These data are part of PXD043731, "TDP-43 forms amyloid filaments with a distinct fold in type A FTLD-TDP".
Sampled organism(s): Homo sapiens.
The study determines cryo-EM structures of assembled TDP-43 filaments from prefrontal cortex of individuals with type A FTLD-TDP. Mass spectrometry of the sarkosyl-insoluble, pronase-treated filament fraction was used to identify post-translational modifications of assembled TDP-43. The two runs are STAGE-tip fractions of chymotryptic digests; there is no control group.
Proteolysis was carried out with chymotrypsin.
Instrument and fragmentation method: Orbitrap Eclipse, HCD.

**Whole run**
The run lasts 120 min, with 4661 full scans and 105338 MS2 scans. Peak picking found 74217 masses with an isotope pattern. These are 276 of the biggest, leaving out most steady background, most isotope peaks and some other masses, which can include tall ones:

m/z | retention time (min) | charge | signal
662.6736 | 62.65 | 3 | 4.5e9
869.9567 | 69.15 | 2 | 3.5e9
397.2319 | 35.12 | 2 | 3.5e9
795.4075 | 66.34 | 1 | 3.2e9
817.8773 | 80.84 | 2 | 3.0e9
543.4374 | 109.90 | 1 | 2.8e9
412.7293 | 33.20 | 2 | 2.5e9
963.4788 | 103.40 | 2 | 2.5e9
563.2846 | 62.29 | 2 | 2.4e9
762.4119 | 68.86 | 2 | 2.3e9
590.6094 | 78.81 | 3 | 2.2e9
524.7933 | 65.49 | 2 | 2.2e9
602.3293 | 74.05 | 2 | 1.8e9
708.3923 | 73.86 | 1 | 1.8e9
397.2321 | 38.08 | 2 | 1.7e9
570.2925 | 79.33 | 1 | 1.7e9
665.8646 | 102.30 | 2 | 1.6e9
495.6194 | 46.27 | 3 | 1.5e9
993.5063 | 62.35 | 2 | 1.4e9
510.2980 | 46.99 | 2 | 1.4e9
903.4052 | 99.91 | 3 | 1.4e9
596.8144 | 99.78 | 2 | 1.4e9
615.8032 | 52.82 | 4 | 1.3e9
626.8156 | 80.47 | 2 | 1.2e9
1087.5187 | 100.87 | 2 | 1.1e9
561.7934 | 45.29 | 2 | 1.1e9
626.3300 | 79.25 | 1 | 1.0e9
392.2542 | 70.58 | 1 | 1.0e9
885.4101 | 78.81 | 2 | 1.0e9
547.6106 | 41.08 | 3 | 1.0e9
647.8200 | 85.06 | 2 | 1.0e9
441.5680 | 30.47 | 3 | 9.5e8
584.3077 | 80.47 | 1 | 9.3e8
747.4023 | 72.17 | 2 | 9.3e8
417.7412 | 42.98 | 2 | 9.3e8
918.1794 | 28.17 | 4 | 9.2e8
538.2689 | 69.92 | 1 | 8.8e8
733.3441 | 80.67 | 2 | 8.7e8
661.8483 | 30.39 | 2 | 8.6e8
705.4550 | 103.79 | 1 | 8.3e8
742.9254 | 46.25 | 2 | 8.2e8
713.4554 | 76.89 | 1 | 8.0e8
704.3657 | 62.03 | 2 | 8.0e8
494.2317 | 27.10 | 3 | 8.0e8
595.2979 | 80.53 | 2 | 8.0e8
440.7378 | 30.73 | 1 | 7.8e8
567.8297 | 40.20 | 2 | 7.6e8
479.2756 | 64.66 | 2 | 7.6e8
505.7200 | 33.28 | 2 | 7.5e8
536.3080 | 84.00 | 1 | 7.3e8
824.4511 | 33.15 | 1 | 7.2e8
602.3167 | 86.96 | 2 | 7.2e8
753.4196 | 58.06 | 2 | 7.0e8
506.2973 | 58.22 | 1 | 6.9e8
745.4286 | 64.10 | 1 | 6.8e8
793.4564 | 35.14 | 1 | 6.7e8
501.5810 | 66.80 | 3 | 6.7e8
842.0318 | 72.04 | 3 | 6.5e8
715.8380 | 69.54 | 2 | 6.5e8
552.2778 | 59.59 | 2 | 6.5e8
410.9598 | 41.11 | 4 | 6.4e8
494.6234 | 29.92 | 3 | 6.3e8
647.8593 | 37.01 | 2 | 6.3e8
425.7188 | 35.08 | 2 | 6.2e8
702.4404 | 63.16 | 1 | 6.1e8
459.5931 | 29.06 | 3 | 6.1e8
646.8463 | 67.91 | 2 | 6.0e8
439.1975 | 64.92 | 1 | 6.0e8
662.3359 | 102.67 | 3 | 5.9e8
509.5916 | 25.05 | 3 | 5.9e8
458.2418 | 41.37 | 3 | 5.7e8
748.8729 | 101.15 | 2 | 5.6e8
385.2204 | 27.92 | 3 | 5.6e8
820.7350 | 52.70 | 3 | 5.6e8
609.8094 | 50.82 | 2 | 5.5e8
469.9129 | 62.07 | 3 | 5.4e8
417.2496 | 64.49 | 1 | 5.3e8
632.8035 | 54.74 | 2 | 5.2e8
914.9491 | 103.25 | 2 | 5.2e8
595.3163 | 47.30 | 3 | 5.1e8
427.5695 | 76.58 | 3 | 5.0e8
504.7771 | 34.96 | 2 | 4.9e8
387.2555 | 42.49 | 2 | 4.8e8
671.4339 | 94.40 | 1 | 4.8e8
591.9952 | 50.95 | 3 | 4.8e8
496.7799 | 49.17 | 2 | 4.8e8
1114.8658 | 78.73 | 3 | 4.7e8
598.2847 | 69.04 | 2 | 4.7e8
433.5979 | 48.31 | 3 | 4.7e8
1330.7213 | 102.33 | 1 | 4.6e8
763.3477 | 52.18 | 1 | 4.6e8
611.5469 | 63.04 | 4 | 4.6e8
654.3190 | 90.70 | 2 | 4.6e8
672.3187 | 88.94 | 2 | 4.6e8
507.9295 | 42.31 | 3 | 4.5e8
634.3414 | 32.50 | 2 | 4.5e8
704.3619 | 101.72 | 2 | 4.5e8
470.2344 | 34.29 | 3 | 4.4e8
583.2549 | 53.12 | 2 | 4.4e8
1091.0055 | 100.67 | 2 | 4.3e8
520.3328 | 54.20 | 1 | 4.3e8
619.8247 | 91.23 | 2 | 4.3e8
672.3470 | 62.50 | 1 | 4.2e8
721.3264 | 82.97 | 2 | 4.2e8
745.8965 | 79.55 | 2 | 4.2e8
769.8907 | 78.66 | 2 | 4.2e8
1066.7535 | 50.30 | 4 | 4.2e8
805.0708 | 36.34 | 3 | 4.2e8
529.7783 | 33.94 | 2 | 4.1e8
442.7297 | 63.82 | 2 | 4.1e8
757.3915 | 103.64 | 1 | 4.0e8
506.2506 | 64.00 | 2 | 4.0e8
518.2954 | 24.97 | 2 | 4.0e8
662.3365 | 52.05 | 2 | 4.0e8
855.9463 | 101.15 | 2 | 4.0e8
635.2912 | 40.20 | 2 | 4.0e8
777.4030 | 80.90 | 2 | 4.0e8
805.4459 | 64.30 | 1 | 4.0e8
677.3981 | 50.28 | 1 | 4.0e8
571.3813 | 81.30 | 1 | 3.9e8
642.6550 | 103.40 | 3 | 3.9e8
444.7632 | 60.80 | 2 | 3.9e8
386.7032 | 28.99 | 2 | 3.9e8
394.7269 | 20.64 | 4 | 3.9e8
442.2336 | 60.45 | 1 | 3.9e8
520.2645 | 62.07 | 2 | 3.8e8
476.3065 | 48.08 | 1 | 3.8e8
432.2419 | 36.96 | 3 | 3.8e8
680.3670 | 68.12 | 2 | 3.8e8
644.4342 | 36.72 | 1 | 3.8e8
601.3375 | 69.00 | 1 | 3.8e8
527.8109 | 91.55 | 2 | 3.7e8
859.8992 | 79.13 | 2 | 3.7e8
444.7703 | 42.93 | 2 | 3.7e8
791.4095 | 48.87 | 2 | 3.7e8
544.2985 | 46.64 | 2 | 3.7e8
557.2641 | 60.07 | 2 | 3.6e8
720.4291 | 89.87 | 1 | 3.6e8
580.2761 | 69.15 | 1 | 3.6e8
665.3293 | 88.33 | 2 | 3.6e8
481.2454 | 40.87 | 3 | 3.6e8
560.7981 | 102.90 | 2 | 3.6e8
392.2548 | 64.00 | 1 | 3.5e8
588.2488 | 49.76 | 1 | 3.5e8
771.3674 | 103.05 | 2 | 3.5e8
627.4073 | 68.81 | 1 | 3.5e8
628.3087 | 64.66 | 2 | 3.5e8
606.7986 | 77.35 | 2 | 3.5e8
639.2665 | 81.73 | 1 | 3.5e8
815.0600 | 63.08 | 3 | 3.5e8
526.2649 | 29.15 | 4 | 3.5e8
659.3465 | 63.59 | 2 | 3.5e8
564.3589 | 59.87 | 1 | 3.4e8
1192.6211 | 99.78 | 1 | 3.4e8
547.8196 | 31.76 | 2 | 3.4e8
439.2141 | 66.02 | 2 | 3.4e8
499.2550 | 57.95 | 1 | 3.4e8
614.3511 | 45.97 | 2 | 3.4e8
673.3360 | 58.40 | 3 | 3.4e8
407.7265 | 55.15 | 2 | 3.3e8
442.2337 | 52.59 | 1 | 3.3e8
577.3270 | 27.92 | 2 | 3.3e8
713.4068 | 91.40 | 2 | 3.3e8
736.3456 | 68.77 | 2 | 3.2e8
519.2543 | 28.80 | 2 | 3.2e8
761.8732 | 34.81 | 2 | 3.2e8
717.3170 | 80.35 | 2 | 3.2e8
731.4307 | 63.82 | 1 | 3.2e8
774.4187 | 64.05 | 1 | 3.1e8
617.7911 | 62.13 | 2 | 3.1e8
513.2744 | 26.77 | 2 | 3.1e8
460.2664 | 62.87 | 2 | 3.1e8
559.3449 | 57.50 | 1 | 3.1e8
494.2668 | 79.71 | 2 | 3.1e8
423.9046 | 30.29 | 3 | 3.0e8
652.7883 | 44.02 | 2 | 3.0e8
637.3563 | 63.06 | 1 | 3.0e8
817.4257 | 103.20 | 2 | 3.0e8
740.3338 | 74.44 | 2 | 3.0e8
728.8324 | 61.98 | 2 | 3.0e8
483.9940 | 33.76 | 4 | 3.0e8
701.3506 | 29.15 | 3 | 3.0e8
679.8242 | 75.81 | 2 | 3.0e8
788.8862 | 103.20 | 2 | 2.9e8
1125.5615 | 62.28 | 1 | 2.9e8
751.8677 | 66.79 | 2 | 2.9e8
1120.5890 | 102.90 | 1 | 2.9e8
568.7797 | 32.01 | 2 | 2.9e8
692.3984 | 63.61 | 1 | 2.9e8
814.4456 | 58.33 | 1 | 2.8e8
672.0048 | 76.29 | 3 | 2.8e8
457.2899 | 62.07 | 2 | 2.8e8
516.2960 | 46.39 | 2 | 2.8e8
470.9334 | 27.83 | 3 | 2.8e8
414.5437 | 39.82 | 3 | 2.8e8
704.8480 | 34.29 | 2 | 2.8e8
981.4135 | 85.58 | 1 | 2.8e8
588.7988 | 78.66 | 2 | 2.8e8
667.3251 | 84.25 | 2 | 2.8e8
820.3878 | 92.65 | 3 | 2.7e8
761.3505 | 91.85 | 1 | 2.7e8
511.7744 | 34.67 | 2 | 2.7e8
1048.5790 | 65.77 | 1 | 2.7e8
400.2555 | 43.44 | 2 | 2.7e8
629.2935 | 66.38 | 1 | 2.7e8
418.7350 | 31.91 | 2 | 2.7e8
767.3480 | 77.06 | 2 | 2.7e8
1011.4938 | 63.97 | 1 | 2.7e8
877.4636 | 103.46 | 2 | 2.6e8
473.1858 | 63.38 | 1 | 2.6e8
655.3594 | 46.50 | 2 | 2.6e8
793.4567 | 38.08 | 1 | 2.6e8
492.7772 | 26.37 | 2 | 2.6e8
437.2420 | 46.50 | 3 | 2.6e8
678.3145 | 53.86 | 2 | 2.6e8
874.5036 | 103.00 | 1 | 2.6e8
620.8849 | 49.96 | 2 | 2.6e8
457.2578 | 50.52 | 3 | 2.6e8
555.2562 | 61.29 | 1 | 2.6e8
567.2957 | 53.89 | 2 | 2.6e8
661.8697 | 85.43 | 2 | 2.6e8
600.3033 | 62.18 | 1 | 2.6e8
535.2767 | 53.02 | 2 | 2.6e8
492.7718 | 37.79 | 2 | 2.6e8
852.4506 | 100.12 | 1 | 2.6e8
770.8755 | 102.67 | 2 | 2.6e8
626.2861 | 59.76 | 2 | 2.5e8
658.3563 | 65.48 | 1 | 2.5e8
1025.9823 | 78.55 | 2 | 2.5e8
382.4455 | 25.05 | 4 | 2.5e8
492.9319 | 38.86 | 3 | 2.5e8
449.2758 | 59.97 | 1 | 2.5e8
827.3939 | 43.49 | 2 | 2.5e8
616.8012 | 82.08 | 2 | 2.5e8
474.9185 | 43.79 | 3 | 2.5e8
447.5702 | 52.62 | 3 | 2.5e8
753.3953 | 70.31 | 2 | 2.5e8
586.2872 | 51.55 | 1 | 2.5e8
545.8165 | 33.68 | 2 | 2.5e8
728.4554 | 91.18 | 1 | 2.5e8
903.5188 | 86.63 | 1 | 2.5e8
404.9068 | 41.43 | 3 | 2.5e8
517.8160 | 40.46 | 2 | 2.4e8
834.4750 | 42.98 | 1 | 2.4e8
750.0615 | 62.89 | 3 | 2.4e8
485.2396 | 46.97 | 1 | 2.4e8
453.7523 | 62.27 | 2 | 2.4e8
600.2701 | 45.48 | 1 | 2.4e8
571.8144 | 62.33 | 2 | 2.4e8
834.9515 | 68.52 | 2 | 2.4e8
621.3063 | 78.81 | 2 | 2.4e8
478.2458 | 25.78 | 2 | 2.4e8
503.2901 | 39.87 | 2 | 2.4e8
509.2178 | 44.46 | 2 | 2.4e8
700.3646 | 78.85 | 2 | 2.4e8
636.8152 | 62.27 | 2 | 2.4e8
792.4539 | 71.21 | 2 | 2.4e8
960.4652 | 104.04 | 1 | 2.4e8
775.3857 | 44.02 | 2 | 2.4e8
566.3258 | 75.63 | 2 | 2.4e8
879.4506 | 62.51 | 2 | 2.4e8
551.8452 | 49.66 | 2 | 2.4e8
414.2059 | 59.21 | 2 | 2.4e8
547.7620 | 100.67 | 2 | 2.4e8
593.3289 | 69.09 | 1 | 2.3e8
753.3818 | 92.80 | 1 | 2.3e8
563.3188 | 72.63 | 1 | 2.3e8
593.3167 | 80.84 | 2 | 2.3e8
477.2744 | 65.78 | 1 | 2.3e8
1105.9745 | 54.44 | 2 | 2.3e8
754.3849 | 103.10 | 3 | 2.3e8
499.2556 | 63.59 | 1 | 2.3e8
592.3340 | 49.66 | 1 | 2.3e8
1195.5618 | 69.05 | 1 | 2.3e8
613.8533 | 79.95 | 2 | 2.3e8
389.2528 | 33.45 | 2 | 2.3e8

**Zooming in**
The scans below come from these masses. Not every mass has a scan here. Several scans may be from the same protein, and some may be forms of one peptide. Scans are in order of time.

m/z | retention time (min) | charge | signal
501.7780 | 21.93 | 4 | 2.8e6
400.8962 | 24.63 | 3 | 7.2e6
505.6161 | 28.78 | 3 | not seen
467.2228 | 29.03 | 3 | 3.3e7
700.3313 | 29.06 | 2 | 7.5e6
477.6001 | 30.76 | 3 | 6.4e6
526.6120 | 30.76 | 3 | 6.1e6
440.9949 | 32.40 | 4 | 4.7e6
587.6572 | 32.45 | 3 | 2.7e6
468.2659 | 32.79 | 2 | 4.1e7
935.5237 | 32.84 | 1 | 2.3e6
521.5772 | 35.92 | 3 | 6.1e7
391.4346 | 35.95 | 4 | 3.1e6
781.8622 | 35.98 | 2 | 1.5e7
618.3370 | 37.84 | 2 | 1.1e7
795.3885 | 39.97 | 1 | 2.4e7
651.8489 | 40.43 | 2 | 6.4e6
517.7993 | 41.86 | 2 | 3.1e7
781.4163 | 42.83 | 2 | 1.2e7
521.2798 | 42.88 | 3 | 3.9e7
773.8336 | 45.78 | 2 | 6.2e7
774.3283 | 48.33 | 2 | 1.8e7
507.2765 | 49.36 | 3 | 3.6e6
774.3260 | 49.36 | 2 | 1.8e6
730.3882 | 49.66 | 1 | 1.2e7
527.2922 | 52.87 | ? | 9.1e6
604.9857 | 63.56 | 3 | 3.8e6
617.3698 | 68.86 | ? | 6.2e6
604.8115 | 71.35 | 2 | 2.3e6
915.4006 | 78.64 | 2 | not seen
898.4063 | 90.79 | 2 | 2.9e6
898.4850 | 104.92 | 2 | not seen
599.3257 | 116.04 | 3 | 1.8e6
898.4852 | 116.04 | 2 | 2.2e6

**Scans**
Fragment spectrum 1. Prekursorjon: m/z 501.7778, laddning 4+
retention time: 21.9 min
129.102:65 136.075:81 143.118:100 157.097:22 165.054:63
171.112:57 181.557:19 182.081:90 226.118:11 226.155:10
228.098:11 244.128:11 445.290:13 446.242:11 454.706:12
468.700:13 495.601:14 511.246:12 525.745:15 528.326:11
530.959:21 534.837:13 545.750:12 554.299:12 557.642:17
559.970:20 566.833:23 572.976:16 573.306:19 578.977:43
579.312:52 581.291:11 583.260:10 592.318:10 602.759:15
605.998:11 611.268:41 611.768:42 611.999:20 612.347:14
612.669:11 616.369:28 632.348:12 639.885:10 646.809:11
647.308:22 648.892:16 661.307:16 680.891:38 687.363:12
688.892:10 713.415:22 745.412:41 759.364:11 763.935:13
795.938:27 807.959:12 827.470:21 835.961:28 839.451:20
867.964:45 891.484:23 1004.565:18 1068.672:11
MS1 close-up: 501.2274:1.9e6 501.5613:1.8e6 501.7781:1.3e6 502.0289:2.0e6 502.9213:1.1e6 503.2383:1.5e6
Shortlist:
  AVVGSTEEVKIGNKM(ox)AKAR (almost certain)
From: Septin-11 (SEPTIN11, Q9NVA2)
Ion assignments:
143.118,a2
171.112,b2
226.118,internal VGS-H2O
244.128,internal VGS
445.290,y4
446.242,y8^2
528.326,y5-CH4SO
530.959,y14^3
534.837,y10-CH4SO^2
559.970,y15^3
566.833,y10^2
578.977,y16^3
579.312,y16^3 13C
592.318,y5
611.999,y17^3
616.369,y11^2
648.892,y12-CH4SO^2
680.891,y12^2
713.415,y13-CH4SO^2
745.412,y13^2
763.935,y14-CH4SO^2
795.938,y14^2
835.961,y16-CH4SO^2
839.451,y15^2
867.964,y16^2
891.484,y8
1004.565,y9

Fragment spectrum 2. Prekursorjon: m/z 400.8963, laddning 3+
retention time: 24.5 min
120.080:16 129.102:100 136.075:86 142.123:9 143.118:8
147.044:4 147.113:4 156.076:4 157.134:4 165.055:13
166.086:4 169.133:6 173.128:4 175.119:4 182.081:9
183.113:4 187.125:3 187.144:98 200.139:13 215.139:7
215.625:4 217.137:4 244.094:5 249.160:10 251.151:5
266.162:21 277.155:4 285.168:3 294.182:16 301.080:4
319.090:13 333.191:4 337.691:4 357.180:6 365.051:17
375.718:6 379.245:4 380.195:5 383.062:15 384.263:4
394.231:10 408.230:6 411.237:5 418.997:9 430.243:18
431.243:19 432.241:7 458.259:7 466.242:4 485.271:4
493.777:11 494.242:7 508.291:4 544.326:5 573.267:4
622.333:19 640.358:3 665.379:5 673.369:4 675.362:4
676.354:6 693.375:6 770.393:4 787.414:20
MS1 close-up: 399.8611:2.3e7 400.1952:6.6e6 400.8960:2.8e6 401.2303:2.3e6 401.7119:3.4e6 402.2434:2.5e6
Shortlist:
  TIAKNELHKF (almost certain)
From: Septin-11 (SEPTIN11, Q9NVA2)
Ion assignments:
120.080,F immonium
166.086,y1
187.144,a2
215.139,b2
277.155,y2-NH3
294.182,y2
357.180,internal NEL
379.245,internal LHK
380.195,internal ELH
431.243,y3
458.259,y7^2
485.271,y8-NH3^2
493.777,y8^2
508.291,internal ELHK
544.326,y4
673.369,y5
770.393,y6-NH3
787.414,y6

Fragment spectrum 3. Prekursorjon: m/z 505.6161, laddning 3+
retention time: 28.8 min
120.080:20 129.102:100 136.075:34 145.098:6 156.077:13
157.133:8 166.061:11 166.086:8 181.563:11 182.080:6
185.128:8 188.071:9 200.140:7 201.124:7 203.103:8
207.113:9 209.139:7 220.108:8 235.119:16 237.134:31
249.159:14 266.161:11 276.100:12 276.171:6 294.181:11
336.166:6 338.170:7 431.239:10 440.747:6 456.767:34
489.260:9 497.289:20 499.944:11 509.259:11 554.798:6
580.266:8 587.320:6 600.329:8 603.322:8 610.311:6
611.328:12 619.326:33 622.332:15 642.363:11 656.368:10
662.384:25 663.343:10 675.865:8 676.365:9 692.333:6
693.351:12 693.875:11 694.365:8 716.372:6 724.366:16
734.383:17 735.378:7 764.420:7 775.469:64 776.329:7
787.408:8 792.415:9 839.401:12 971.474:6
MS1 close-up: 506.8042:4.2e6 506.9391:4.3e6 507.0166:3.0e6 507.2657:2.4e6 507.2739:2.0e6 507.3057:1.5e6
Against scan 2, this peptide measures about 314.16 Da heavier. Recurring here: that scan's y1, y2, y3 and y6.
Shortlist:
  KADTIAKNELHKF (highly likely)
From: Septin-11 (SEPTIN11, Q9NVA2)
Ion assignments:
120.080,F immonium
166.086,y1
200.140,b2
276.171,y2-H2O
294.181,y2
431.239,y3
499.944,precursor-NH3^3
600.329,b6
611.328,b11^2
693.875,y12^2
787.408,y6

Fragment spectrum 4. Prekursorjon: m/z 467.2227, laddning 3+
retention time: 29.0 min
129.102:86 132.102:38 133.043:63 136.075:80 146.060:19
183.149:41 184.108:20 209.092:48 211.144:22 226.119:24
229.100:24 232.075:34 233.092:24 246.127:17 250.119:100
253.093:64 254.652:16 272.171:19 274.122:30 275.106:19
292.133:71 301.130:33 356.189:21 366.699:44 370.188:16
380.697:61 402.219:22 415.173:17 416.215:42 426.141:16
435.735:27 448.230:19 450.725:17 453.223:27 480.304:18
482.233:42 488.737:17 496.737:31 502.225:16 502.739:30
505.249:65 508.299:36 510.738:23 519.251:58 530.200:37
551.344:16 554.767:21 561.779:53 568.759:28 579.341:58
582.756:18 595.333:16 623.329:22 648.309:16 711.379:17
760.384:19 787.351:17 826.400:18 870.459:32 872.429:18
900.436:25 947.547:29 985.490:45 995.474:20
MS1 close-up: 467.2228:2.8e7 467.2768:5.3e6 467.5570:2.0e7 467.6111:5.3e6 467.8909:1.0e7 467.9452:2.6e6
Shortlist:
  NYHDTRIHAC(cam)L (almost certain)
From: Septin-11 (SEPTIN11, Q9NVA2)
Ion assignments:
132.102,y1
133.043,C(cam) immonium
136.075,Y immonium
250.119,a2
274.122,y2-H2O
292.133,y2
415.173,b3
435.735,y7^2
450.725,b7^2
508.299,internal TRIH
510.738,b8-NH3^2
519.251,b8^2
530.200,b4
554.767,b9^2
561.779,y9^2
787.351,b6
870.459,y7
900.436,b7
985.490,y8

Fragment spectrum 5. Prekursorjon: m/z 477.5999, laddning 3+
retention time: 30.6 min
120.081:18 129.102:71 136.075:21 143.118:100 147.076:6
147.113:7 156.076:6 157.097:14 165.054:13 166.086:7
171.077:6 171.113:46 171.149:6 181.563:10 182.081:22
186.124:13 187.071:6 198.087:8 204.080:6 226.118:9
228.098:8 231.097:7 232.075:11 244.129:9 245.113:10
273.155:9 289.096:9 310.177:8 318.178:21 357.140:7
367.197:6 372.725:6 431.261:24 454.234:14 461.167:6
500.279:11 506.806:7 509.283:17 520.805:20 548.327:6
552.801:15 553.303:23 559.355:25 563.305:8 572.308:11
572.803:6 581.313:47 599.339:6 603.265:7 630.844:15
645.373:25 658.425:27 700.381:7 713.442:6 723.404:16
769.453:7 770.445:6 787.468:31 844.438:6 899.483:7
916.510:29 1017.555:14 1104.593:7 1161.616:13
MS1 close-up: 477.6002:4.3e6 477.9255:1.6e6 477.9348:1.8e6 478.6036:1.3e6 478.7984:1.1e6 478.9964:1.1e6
Relative to scan 1, this peptide measures about 573.30 Da lighter. The peaks in common include scan 1's b2. Shifted by that mass, divided by the ion's charge: that scan's y8 to 318.178 (y3 here), y9 to 431.261 (y4 here), y14^2 to 509.283 (y9^2 here), y15^2 to 552.801 (y10^2 here), y16^2 to 581.313 (y11^2 here).
Shortlist:
  AVVGSTEEVKIGNK (almost certain)
From: Septin-11 (SEPTIN11, Q9NVA2)
Ion assignments:
129.102,y1-H2O
143.118,a2
147.113,y1
157.097,internal VG
171.113,b2
231.097,internal TE
244.129,y2-NH3
318.178,y3
431.261,y4
500.279,y9-H2O^2
509.283,y9^2
552.801,y10^2
559.355,y5
572.308,y11-H2O^2
572.803,y11-NH3^2
581.313,y11^2
630.844,y12^2
658.425,y6
769.453,y7-H2O
770.445,y7-NH3
787.468,y7
899.483,y8-NH3
916.510,y8
1017.555,y9
1104.593,y10
1161.616,y11

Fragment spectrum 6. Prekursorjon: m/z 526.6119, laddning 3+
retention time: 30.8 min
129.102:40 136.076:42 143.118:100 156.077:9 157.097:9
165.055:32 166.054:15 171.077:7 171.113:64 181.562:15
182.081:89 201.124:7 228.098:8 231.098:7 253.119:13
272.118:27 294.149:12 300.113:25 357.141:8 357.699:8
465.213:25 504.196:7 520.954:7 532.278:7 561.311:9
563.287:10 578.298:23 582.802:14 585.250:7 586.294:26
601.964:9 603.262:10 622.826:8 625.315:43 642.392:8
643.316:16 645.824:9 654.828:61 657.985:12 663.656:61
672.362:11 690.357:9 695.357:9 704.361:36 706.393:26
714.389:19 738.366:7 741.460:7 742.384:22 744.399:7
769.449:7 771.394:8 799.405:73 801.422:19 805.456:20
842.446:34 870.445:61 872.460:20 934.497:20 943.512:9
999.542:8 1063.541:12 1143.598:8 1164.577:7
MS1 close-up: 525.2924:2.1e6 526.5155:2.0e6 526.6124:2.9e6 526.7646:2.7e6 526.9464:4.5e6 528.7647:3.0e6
Compared with scan 1, this peptide measures about 426.27 Da lighter. Shared peaks include scan 1's b2. Shifted by that mass, divided by the ion's charge: scan 1's y5 to 166.054 (y1 here), y8 to 465.213 (y4 here), y9 to 578.298 (y5 here), y13^2 to 532.278 (y9^2 here), y14^2 to 582.802 (y10^2 here).
Shortlist:
  AVVGSTEEVKIGNKM(ox) (almost certain)
From: Septin-11 (SEPTIN11, Q9NVA2)
Ion assignments:
143.118,a2
166.054,y1
171.113,b2
294.149,y2
465.213,y4
532.278,y9^2
578.298,y5
582.802,y10^2
622.826,y12-CH4SO^2
642.392,y6-CH4SO
645.824,y12-H2O^2
654.828,y12^2
672.362,y13-CH4SO^2
695.357,y13-H2O^2
704.361,y13^2
706.393,y6
741.460,y7-CH4SO
805.456,y7
934.497,y8
999.542,y9-CH4SO
1063.541,y9

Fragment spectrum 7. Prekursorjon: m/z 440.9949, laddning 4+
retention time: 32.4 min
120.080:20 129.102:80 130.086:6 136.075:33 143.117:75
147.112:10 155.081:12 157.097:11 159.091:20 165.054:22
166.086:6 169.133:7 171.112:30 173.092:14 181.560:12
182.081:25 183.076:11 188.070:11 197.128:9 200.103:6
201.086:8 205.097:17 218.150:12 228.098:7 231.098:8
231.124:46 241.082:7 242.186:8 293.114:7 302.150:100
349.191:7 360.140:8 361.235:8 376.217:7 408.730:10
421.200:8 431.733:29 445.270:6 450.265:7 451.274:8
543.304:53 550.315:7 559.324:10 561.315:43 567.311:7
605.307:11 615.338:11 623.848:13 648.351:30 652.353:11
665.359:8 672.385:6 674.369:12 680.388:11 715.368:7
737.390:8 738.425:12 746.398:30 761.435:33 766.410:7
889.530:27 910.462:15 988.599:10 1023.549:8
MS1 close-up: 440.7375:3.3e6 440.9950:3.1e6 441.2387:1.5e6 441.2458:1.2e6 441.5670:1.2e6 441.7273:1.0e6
Against scan 5, this peptide measures about 330.17 Da heavier. The peaks in common include that scan's b2 and y1. Shifted by that mass, divided by the ion's charge: scan 5's y3 to 648.351 (y6 here), y4 to 761.435 (y7 here), y5 to 889.530 (y8 here), y6 to 988.599 (y9 here), y9^2 to 674.369 (y12^2 here).
Shortlist:
  AVVGSTEEVKIGNKMAK (almost certain)
From: Septin-11 (SEPTIN11, Q9NVA2)
Ion assignments:
129.102,y1-H2O
130.086,y1-NH3
143.117,a2
147.112,y1
171.112,b2
218.150,y2
242.186,a3
349.191,y3
360.140,internal TEE
445.270,y8^2
550.315,y10-H2O^2
559.324,y10^2
615.338,y11-NH3^2
623.848,y11^2
648.351,y6
665.359,y12-H2O^2
674.369,y12^2
737.390,y14-H2O^2
746.398,y14^2
761.435,y7
889.530,y8
988.599,y9

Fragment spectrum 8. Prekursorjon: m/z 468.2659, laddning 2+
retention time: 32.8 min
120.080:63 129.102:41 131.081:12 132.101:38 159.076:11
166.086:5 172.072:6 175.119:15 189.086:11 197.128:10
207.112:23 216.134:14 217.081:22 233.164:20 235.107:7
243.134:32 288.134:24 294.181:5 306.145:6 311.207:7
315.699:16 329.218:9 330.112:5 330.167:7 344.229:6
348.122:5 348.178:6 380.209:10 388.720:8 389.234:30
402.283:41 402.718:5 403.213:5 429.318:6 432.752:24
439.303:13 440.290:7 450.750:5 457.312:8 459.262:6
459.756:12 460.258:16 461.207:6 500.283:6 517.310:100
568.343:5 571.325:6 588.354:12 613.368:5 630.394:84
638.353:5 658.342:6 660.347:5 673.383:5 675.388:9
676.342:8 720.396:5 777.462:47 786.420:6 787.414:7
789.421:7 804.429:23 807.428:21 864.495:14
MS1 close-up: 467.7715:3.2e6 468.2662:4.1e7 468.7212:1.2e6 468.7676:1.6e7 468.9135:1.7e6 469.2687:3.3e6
Shortlist:
  KSKIMSEL (almost certain)
From: Septin-11 (SEPTIN11, Q9NVA2)
Ion assignments:
132.101,y1
216.134,b2
243.134,y2-H2O
311.207,internal SKI-H2O
329.218,internal SKI
330.112,internal MSE-H2O
330.167,y3-H2O
344.229,b3
348.122,internal MSE
348.178,y3
402.718,b7^2
429.318,a4
439.303,b4-H2O
440.290,b4-NH3
457.312,b4
459.262,precursor-H2O^2
459.756,precursor-NH3^2
460.258,internal SKIM
461.207,y4-H2O
571.325,b5-NH3
588.354,b5
675.388,b6
720.396,y6
786.420,b7-H2O
789.421,y7-H2O
804.429,b7
807.428,y7

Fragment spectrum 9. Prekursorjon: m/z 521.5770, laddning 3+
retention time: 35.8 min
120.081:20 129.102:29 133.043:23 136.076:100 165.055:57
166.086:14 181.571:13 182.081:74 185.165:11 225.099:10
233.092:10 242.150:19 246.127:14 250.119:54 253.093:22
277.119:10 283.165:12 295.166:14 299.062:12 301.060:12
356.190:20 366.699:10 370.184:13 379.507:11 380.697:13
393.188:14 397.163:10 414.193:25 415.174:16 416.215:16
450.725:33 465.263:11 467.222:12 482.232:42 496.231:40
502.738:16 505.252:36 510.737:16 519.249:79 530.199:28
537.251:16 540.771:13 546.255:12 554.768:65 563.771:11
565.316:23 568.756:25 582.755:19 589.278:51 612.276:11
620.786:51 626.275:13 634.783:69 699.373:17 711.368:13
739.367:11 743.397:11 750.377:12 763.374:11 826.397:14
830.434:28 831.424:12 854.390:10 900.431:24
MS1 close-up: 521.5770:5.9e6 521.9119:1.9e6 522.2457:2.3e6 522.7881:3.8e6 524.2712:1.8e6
Compared with scan 4, this peptide measures about 163.06 Da heavier. The peaks in common include that scan's b3, b4, b7, b8^2 and b9^2. Moved by the same mass: scan 4's y1 to 295.166 (y2 here).
Shortlist:
  NYHDTRIHAC(cam)LY (almost certain)
From: Septin-11 (SEPTIN11, Q9NVA2)
Ion assignments:
133.043,C(cam) immonium
136.076,Y immonium
182.081,y1
250.119,a2
295.166,y2
397.163,b3-H2O
415.174,b3
510.737,b8-NH3^2
519.249,b8^2
530.199,b4
546.255,b9-NH3^2
554.768,b9^2
626.275,b10-NH3^2
634.783,b10^2
900.431,b7

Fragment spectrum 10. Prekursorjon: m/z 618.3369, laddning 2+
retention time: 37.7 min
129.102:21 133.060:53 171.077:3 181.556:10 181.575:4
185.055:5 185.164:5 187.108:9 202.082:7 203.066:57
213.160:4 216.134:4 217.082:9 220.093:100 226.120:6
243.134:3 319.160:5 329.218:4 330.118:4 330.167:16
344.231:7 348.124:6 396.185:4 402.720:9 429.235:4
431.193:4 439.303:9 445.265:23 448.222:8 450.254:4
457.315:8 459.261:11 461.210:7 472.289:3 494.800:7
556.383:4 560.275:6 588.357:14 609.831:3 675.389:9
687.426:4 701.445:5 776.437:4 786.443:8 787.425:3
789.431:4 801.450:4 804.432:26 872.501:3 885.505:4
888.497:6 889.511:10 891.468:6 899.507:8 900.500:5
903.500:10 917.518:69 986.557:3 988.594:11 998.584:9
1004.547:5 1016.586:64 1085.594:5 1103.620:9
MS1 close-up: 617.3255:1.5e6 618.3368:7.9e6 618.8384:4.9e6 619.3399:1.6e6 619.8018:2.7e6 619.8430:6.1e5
Compared with scan 8, this peptide measures about 300.14 Da heavier. The peaks in common include that scan's b2, b3, b4, b5, b6, b7 and b7^2.
Shortlist:
  KSKIMSELVSN (almost certain)
From: Septin-11 (SEPTIN11, Q9NVA2)
Ion assignments:
133.060,y1
185.164,internal LV-CO
187.108,internal VS
202.082,y2-H2O
203.066,y2-NH3
213.160,internal LV
216.134,b2
217.082,internal SE
220.093,y2
243.134,internal EL
319.160,y3
329.218,internal SKI
330.167,internal SEL
344.231,b3
348.124,internal MSE
402.720,b7^2
429.235,internal SELV
439.303,b4-H2O
450.254,b8-H2O^2
457.315,b4
459.261,b8^2
461.210,internal IMSE
588.357,b5
609.831,precursor-NH3^2
675.389,b6
776.437,a7
804.432,b7
899.507,b8-H2O
917.518,b8
988.594,a9
998.584,b9-H2O
1016.586,b9
1103.620,b10

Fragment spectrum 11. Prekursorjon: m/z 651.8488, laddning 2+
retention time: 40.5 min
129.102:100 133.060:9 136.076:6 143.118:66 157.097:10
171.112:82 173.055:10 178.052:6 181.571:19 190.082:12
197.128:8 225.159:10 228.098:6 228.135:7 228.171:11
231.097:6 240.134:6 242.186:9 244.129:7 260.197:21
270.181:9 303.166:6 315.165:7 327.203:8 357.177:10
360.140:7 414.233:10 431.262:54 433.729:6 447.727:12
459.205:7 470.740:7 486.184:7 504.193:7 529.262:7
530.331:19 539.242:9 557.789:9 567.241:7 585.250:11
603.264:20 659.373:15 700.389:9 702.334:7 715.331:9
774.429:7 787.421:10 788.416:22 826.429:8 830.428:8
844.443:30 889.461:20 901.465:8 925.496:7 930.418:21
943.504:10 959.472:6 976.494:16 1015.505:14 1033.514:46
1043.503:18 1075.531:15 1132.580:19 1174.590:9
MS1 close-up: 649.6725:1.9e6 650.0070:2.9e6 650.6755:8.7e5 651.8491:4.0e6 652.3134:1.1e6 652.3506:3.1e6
Relative to scan 5, this peptide measures about 128.09 Da lighter. The peaks in common include that scan's b2. Shifted by that mass: that scan's y3 to 190.082 (y2 here), y4 to 303.166 (y3 here), y5 to 431.262 (y4 here), y6 to 530.331 (y5 here), y7 to 659.373 (y6 here).
Shortlist:
  AVVGSTEEVKIGN (almost certain)
From: Septin-11 (SEPTIN11, Q9NVA2)
Ion assignments:
129.102,internal VG-CO
133.060,y1
143.118,a2
157.097,internal VG
171.112,b2
173.055,y2-NH3
190.082,y2
228.171,internal VK
231.097,internal TE
242.186,a3
244.129,internal VGS
270.181,b3
303.166,y3
327.203,b4
360.140,internal TEE
414.233,b5
431.262,y4
459.205,internal TEEV
530.331,y5
557.789,y11-H2O^2
659.373,y6
788.416,y7
889.461,y8
959.472,y9-NH3
976.494,y9
1015.505,y10-H2O
1033.514,y10
1132.580,y11

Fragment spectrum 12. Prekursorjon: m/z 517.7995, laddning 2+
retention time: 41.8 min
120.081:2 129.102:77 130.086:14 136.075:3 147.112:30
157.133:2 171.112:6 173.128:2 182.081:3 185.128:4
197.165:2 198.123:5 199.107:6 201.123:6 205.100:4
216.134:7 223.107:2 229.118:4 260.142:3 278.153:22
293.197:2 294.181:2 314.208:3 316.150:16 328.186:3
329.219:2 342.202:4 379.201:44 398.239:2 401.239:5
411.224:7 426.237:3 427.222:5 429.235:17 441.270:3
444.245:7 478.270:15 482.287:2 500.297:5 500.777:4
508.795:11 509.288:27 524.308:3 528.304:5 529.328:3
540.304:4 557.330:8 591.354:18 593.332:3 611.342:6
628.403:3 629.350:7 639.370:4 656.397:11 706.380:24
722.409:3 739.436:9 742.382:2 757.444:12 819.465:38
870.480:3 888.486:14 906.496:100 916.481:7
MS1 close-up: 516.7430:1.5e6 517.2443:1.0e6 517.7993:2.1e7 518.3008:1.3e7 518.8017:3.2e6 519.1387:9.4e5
Shortlist:
  KSLDLVTMK (almost certain)
From: Septin-11 (SEPTIN11, Q9NVA2) (or a close relative)
Ion assignments:
129.102,y1-H2O
130.086,y1-NH3
147.112,y1
173.128,internal SL-CO
198.123,b2-H2O
199.107,b2-NH3
201.123,internal SL
216.134,b2
229.118,internal LD
260.142,y2-H2O
278.153,y2
314.208,internal LVT
316.150,internal SLD
328.186,internal DLV
329.219,b3
342.202,internal LDL
379.201,y3
426.237,b4-H2O
427.222,b4-NH3
429.235,internal SLDL
441.270,internal LDLV
444.245,b4
478.270,y4
508.795,precursor-H2O^2
509.288,precursor-NH3^2
540.304,b5-NH3
557.330,b5
591.354,y5
628.403,a6
639.370,b6-NH3
656.397,b6
706.380,y6
739.436,b7-H2O
757.444,b7
819.465,y7
870.480,b8-H2O
888.486,b8
906.496,y8

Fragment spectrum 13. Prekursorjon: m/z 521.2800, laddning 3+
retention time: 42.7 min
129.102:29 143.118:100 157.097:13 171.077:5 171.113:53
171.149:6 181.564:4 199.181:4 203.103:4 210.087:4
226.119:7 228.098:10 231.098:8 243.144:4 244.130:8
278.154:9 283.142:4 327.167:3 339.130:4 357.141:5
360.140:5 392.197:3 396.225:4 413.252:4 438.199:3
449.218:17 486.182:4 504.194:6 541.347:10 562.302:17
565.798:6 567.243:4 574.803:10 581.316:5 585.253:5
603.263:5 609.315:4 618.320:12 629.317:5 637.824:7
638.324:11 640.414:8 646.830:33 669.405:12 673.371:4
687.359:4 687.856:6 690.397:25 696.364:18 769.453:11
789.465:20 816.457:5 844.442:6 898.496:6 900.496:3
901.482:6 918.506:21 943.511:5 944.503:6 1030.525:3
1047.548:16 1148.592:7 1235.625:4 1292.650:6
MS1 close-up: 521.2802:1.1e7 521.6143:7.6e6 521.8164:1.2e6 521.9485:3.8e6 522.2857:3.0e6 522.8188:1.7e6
Against scan 6, this peptide measures about 16.00 Da lighter. The peaks in common include that scan's b2. Shifted by that mass: scan 6's y2 to 278.154, y4 to 449.218, y5 to 562.302, y6 to 690.397, y7 to 789.465.
Shortlist:
  AVVGSTEEVKIGNKM (almost certain)
From: Septin-11 (SEPTIN11, Q9NVA2)
Ion assignments:
129.102,internal VG-CO
143.118,a2
157.097,internal VG
171.113,b2
203.103,internal TE-CO
226.119,internal VGS-H2O
231.098,internal TE
243.144,internal NK
244.130,internal VGS
278.154,y2
360.140,internal TEE
392.197,y3
396.225,b5-H2O
413.252,internal KIGN
449.218,y4
562.302,y5
565.798,y10-H2O^2
574.803,y10^2
609.315,y11-H2O^2
618.320,y11^2
637.824,y12-H2O^2
646.830,y12^2
673.371,y6-NH3
687.359,y13-H2O^2
687.856,y13-NH3^2
690.397,y6
696.364,y13^2
789.465,y7
900.496,y8-H2O
901.482,y8-NH3
918.506,y8
1030.525,y9-NH3
1047.548,y9
1148.592,y10
1235.625,y11
1292.650,y12

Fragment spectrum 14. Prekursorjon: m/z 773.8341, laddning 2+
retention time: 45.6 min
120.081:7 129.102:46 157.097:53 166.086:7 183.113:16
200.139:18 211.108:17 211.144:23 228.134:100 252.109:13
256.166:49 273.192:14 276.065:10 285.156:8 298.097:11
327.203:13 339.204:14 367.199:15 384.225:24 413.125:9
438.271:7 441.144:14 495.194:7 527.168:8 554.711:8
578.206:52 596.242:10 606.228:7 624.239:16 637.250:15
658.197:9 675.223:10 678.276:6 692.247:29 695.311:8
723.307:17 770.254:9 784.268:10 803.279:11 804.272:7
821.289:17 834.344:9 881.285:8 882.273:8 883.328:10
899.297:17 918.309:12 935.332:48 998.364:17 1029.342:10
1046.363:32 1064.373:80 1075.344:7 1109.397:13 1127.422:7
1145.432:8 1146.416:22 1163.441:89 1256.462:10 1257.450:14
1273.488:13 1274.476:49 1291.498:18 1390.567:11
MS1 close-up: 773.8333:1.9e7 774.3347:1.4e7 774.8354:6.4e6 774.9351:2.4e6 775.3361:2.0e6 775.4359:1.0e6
Shortlist:
  GVVQVENENHC(cam)DF (almost certain)
From: Septin-11 (SEPTIN11, Q9NVA2) (or a close relative)
Ion assignments:
120.081,F immonium
129.102,a2
157.097,b2
166.086,y1
200.139,internal VQ-CO
228.134,internal VQ
252.109,internal NH
256.166,b3
276.065,internal C(cam)D
298.097,internal HC(cam)
327.203,internal VVQ
367.199,b4-NH3
384.225,b4
413.125,internal HC(cam)D
441.144,y3
495.194,internal NENH
527.168,internal NHC(cam)D
578.206,y4
637.250,y10-H2O^2
675.223,y5-NH3
692.247,y5
803.279,y6-H2O
821.289,y6
918.309,y7-NH3
935.332,y7
1046.363,y8-H2O
1064.373,y8
1145.432,y9-H2O
1146.416,y9-NH3
1163.441,y9
1273.488,y10-H2O
1274.476,y10-NH3
1291.498,y10
1390.567,y11

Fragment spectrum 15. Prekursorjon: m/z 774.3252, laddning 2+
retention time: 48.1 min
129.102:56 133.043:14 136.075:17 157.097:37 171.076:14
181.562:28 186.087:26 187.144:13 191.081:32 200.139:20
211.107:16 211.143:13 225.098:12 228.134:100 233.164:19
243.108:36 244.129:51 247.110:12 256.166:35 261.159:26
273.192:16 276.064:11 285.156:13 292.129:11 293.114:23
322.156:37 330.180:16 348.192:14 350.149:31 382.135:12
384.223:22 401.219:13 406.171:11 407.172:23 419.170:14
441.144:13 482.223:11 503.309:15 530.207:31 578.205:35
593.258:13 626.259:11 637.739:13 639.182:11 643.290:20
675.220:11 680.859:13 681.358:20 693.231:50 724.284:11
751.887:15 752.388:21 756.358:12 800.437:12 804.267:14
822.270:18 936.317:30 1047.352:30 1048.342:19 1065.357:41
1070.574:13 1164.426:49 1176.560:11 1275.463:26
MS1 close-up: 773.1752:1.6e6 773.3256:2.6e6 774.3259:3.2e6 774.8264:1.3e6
Against scan 14, the neutral mass is about 0.98 Da heavier. Recurring here: scan 14's b2, b3, b4, y3 and y4. Moved by the same mass: that scan's y5 to 693.231, y6 to 822.270, y7 to 936.317, y8 to 1065.357, y9 to 1164.426.
Shortlist:
  GVVQVENEN(deam)HC(cam)DF (highly likely)
From: Septin-11 (SEPTIN11, Q9NVA2) (or a close relative)
Ion assignments:
129.102,a2
133.043,C(cam) immonium
157.097,b2
256.166,b3
382.135,internal EN(deam)H
384.223,b4
441.144,y3
578.205,y4
637.739,y10-H2O^2
675.220,y5-H2O
693.231,y5
804.267,y6-H2O
822.270,y6
936.317,y7
1047.352,y8-H2O
1048.342,y8-NH3
1065.357,y8
1164.426,y9
1275.463,y10-NH3

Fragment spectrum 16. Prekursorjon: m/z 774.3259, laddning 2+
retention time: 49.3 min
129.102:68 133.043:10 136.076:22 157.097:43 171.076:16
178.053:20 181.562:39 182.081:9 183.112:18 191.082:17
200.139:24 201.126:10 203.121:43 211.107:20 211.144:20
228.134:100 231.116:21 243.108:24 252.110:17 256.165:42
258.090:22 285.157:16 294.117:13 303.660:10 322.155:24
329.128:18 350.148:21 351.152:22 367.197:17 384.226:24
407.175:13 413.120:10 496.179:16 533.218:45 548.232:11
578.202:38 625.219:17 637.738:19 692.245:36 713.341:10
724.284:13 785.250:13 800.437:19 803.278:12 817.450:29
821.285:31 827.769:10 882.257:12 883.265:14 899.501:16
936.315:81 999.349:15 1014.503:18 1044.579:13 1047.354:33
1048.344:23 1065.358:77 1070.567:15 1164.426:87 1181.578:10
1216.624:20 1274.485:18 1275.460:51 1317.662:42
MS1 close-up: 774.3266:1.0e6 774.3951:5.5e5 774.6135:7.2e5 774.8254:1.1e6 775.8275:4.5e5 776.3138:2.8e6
The same precursor as scan 15. A modification may sit on another residue here, which would move the fragments between the two sites. Shared peaks include scan 15's b2, b3, b4, y4, y7, y8 and y9.
Shortlist:
  GVVQVEN(deam)ENHC(cam)DF (almost certain)
From: Septin-11 (SEPTIN11, Q9NVA2) (or a close relative)
Ion assignments:
129.102,a2
133.043,C(cam) immonium
157.097,b2
200.139,internal VQ-CO
228.134,internal VQ
252.110,internal NH
256.165,b3
367.197,b4-NH3
384.226,b4
413.120,internal HC(cam)D
496.179,internal N(deam)ENH
578.202,y4
637.738,y10-H2O^2
692.245,y5
803.278,y6-H2O
821.285,y6
936.315,y7
1047.354,y8-H2O
1065.358,y8
1164.426,y9
1274.485,y10-H2O
1275.460,y10-NH3

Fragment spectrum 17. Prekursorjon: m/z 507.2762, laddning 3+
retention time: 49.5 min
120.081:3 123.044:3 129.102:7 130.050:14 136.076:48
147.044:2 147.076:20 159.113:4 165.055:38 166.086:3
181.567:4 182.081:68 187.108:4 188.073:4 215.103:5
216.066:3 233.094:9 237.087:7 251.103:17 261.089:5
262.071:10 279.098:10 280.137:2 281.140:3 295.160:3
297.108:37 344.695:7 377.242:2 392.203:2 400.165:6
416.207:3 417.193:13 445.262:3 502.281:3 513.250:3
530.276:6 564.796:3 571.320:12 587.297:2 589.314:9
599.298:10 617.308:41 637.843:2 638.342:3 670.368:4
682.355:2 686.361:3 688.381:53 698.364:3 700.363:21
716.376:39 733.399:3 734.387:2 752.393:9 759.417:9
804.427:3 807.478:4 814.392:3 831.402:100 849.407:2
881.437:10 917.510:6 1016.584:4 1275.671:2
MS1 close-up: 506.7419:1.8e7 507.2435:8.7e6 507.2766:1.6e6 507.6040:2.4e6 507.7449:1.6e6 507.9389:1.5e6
Relative to scan 10, the neutral mass is about 284.15 Da heavier. The peaks in common include scan 10's b7, b8 and b9.
Shortlist:
  KSKIMSELVSNGVQ (highly likely)
From: Septin-11 (SEPTIN11, Q9NVA2)
Ion assignments:
130.050,y1-NH3
147.076,y1
571.320,b5-NH3
637.843,b12^2
638.342,b12^2 13C
804.427,b7
917.510,b8
1016.584,b9

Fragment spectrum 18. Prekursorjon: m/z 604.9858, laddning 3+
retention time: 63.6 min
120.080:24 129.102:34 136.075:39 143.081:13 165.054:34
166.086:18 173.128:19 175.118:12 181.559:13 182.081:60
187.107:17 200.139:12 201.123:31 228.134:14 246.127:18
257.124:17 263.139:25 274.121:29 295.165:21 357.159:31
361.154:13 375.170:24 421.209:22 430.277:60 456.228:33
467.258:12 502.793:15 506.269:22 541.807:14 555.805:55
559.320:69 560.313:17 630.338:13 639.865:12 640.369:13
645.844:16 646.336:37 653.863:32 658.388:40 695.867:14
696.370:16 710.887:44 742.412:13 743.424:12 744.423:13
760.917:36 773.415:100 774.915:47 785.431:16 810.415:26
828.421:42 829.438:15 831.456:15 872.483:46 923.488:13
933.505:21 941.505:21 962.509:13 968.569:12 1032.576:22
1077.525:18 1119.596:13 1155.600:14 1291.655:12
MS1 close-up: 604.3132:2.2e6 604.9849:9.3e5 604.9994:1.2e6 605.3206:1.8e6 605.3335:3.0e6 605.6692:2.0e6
Shortlist:
  KSKIM(ox)SELVSN(deam)GVQIY (highly likely)
From: Septin-11 (SEPTIN11, Q9NVA2)
Ion assignments:
136.075,Y immonium
182.081,y1
295.165,y2
467.258,b8^2
560.313,b10^2
646.336,b12^2
695.867,b13^2
696.370,b13^2 13C
933.505,b8
1032.576,b9
1119.596,b10
1291.655,b12

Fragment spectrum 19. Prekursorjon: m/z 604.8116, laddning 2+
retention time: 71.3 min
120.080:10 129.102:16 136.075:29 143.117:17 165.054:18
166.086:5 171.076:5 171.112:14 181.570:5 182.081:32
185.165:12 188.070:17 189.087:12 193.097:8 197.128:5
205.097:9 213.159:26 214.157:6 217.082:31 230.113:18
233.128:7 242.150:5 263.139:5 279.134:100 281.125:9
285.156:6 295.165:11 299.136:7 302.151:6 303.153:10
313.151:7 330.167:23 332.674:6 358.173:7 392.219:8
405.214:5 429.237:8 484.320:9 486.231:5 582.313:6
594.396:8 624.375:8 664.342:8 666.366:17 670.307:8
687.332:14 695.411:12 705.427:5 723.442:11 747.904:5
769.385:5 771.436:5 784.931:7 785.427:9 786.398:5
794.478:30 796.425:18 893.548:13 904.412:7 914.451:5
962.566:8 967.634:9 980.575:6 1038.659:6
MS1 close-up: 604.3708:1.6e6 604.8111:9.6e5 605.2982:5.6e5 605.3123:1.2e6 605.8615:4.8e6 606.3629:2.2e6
Compared with scan 18, this peptide measures about 604.33 Da lighter. Recurring here: that scan's y1 and y2. Shifted by that mass: scan 18's b12 to 687.332 (b7 here).
Shortlist:
  SELVSNGVQIY (almost certain)
From: Septin-11 (SEPTIN11, Q9NVA2) (or a close relative)
Ion assignments:
136.075,Y immonium
182.081,y1
189.087,a2
217.082,b2
285.156,internal GVQ
295.165,y2
330.167,b3
358.173,internal VSNG
405.214,y3-H2O
429.237,b4
670.307,b7-NH3
687.332,b7
786.398,b8
914.451,b9

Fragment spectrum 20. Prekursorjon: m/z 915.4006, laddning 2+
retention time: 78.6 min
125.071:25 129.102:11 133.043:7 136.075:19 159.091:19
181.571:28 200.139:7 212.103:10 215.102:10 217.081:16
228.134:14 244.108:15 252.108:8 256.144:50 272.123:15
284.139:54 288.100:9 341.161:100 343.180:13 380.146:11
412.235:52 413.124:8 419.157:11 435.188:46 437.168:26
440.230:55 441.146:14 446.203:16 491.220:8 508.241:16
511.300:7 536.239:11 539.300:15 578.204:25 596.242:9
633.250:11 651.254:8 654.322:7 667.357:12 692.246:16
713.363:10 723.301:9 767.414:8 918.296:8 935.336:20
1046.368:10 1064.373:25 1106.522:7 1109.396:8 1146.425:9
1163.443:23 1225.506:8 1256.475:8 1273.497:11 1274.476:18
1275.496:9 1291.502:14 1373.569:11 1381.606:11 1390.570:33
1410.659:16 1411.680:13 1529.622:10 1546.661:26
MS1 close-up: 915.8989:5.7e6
Against scan 14, this peptide measures about 283.13 Da heavier. The peaks in common include scan 14's y3, y4, y5, y7, y8, y9, y10 and y11. Moved by the same mass: that scan's b2 to 440.230 (b4 here), b3 to 539.300 (b5 here), b4 to 667.357 (b6 here).
Shortlist:
  PWGVVQVENENHC(cam)DF (almost certain)
From: Septin-11 (SEPTIN11, Q9NVA2) (or a close relative)
Ion assignments:
133.043,C(cam) immonium
159.091,W immonium
200.139,internal VQ-CO
228.134,internal VQ
244.108,internal WG
252.108,internal NH
256.144,a2
284.139,b2
341.161,b3
412.235,a4
413.124,internal HC(cam)D
440.230,b4
441.146,y3
511.300,a5
539.300,b5
578.204,y4
667.357,b6
692.246,y5
935.336,y7
1046.368,y8-H2O
1064.373,y8
1146.425,y9-NH3
1163.443,y9
1273.497,y10-H2O
1274.476,y10-NH3
1291.502,y10
1390.570,y11
1529.622,y13-NH3
1546.661,y13

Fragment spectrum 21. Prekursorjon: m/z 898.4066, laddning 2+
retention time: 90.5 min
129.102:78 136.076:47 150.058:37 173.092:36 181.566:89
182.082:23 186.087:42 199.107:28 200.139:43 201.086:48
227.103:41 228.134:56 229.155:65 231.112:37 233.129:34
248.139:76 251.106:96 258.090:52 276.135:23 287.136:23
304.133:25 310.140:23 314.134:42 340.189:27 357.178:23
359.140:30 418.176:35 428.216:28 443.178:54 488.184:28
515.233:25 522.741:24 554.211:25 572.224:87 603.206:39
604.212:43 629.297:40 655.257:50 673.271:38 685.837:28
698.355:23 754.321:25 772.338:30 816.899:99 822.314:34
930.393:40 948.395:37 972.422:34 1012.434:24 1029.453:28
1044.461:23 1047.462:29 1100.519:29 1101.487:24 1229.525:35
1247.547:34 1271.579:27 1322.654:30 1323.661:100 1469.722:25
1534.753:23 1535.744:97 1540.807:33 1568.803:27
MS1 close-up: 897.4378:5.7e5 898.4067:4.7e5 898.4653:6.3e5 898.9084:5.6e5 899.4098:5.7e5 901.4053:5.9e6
Shortlist:
  QFPTDEETVAEINATM (highly likely)
From: Septin-11 (SEPTIN11, Q9NVA2)
Ion assignments:
150.058,y1
248.139,a2
251.106,y2
276.135,b2
304.133,y3-H2O
418.176,y4-H2O
948.395,b8
1029.453,b9-H2O
1047.462,b9
1229.525,b11-H2O
1247.547,b11

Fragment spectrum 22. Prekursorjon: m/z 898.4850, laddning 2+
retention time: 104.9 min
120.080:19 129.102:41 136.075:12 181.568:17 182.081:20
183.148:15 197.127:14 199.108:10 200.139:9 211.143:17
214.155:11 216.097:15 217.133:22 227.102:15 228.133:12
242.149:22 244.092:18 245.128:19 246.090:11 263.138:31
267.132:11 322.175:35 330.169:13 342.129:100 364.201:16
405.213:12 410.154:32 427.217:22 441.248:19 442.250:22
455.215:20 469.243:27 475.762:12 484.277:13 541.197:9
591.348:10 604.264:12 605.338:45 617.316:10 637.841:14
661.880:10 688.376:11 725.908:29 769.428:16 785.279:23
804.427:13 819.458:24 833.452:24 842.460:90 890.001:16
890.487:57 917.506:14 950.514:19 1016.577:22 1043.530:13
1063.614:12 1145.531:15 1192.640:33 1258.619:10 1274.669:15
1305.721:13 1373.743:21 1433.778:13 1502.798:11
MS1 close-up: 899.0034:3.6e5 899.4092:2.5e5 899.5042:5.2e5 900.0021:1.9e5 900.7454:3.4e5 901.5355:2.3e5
Relative to scan 17, this peptide measures about 276.15 Da heavier. The peaks in common include that scan's b7, b8, b9 and b12^2.
Shortlist:
  KSKIMSELVSNGVQIY (highly likely)
From: Septin-11 (SEPTIN11, Q9NVA2)
Ion assignments:
136.075,Y immonium
182.081,y1
199.108,b2-NH3
405.213,y3-H2O
637.841,b12^2
804.427,b7
917.506,b8
1016.577,b9
1274.669,b12
1373.743,b13

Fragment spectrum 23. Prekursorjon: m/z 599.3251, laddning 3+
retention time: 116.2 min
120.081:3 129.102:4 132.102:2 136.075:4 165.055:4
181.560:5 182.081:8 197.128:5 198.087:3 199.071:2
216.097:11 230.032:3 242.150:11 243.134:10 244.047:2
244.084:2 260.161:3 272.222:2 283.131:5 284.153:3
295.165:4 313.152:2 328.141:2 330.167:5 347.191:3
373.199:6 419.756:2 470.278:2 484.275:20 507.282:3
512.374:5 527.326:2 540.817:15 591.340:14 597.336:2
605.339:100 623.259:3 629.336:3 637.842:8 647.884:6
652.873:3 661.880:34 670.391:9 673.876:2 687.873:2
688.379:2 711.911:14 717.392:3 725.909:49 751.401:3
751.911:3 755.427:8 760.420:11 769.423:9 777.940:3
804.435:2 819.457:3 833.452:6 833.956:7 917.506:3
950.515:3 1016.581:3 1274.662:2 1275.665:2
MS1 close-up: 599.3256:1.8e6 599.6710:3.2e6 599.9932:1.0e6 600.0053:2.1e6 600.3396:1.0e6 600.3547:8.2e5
Same neutral mass as scan 22, in a different charge state, but 11 min later. The peaks in common include scan 22's b7, b8, b9, b12, b12^2 and y1.
Shortlist:
  KSKIMSELVSNGVQIY (highly likely)
From: Septin-11 (SEPTIN11, Q9NVA2)
Ion assignments:
136.075,Y immonium
182.081,y1
295.165,y2
629.336,b12-NH3^2
637.842,b12^2
751.401,b14^2
804.435,b7
917.506,b8
1016.581,b9
1274.662,b12
1275.665,b12 13C

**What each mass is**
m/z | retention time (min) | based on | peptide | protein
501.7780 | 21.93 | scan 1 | AVVGSTEEVKIGNKM(ox)AKAR | SEPTIN11
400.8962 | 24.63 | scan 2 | TIAKNELHKF | SEPTIN11
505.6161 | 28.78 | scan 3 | KADTIAKNELHKF | SEPTIN11
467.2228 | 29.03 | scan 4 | NYHDTRIHAC(cam)L | SEPTIN11
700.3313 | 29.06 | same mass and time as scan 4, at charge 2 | NYHDTRIHAC(cam)L | SEPTIN11
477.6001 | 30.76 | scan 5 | AVVGSTEEVKIGNK | SEPTIN11
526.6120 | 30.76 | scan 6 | AVVGSTEEVKIGNKM(ox) | SEPTIN11
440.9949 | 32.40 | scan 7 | AVVGSTEEVKIGNKMAK | SEPTIN11
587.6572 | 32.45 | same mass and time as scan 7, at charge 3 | AVVGSTEEVKIGNKMAK | SEPTIN11
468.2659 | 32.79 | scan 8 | KSKIMSEL | SEPTIN11
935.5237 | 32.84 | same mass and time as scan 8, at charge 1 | KSKIMSEL | SEPTIN11
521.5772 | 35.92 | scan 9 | NYHDTRIHAC(cam)LY | SEPTIN11
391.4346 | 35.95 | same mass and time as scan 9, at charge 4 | NYHDTRIHAC(cam)LY | SEPTIN11
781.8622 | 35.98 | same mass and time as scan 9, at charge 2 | NYHDTRIHAC(cam)LY | SEPTIN11
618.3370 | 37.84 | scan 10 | KSKIMSELVSN | SEPTIN11
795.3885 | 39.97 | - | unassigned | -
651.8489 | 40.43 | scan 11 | AVVGSTEEVKIGN | SEPTIN11
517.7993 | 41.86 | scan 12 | KSLDLVTMK | SEPTIN11 (or a close relative)
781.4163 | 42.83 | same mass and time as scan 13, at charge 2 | AVVGSTEEVKIGNKM | SEPTIN11
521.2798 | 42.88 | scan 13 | AVVGSTEEVKIGNKM | SEPTIN11
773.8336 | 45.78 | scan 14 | GVVQVENENHC(cam)DF | SEPTIN11 (or a close relative)
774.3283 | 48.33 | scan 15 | GVVQVENEN(deam)HC(cam)DF | SEPTIN11 (or a close relative)
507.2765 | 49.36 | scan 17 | KSKIMSELVSNGVQ | SEPTIN11
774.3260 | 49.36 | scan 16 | GVVQVEN(deam)ENHC(cam)DF | SEPTIN11 (or a close relative)
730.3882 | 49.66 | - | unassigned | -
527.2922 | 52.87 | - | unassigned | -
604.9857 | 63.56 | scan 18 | KSKIM(ox)SELVSN(deam)GVQIY | SEPTIN11
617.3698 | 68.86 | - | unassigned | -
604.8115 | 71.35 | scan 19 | SELVSNGVQIY | SEPTIN11 (or a close relative)
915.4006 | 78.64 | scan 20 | PWGVVQVENENHC(cam)DF | SEPTIN11 (or a close relative)
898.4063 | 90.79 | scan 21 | QFPTDEETVAEINATM | SEPTIN11
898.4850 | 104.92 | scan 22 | KSKIMSELVSNGVQIY | SEPTIN11
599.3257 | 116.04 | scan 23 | KSKIMSELVSNGVQIY | SEPTIN11
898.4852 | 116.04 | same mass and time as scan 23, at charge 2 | KSKIMSELVSNGVQIY | SEPTIN11

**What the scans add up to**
- Scans 1, 2, 3, 4, 5, 6, 7, 8, 9, 10, 11, 12, 13, 14, 15, 16, 17, 18, 19, 20, 21, 22 and 23: 18 peptides of Septin-11 (SEPTIN11, Q9NVA2). These scans cover residues 141-152, 162-170, 184-228, 235-253 and 256-270 of its 429 residues. 4 of the peptides could also come from a close relative.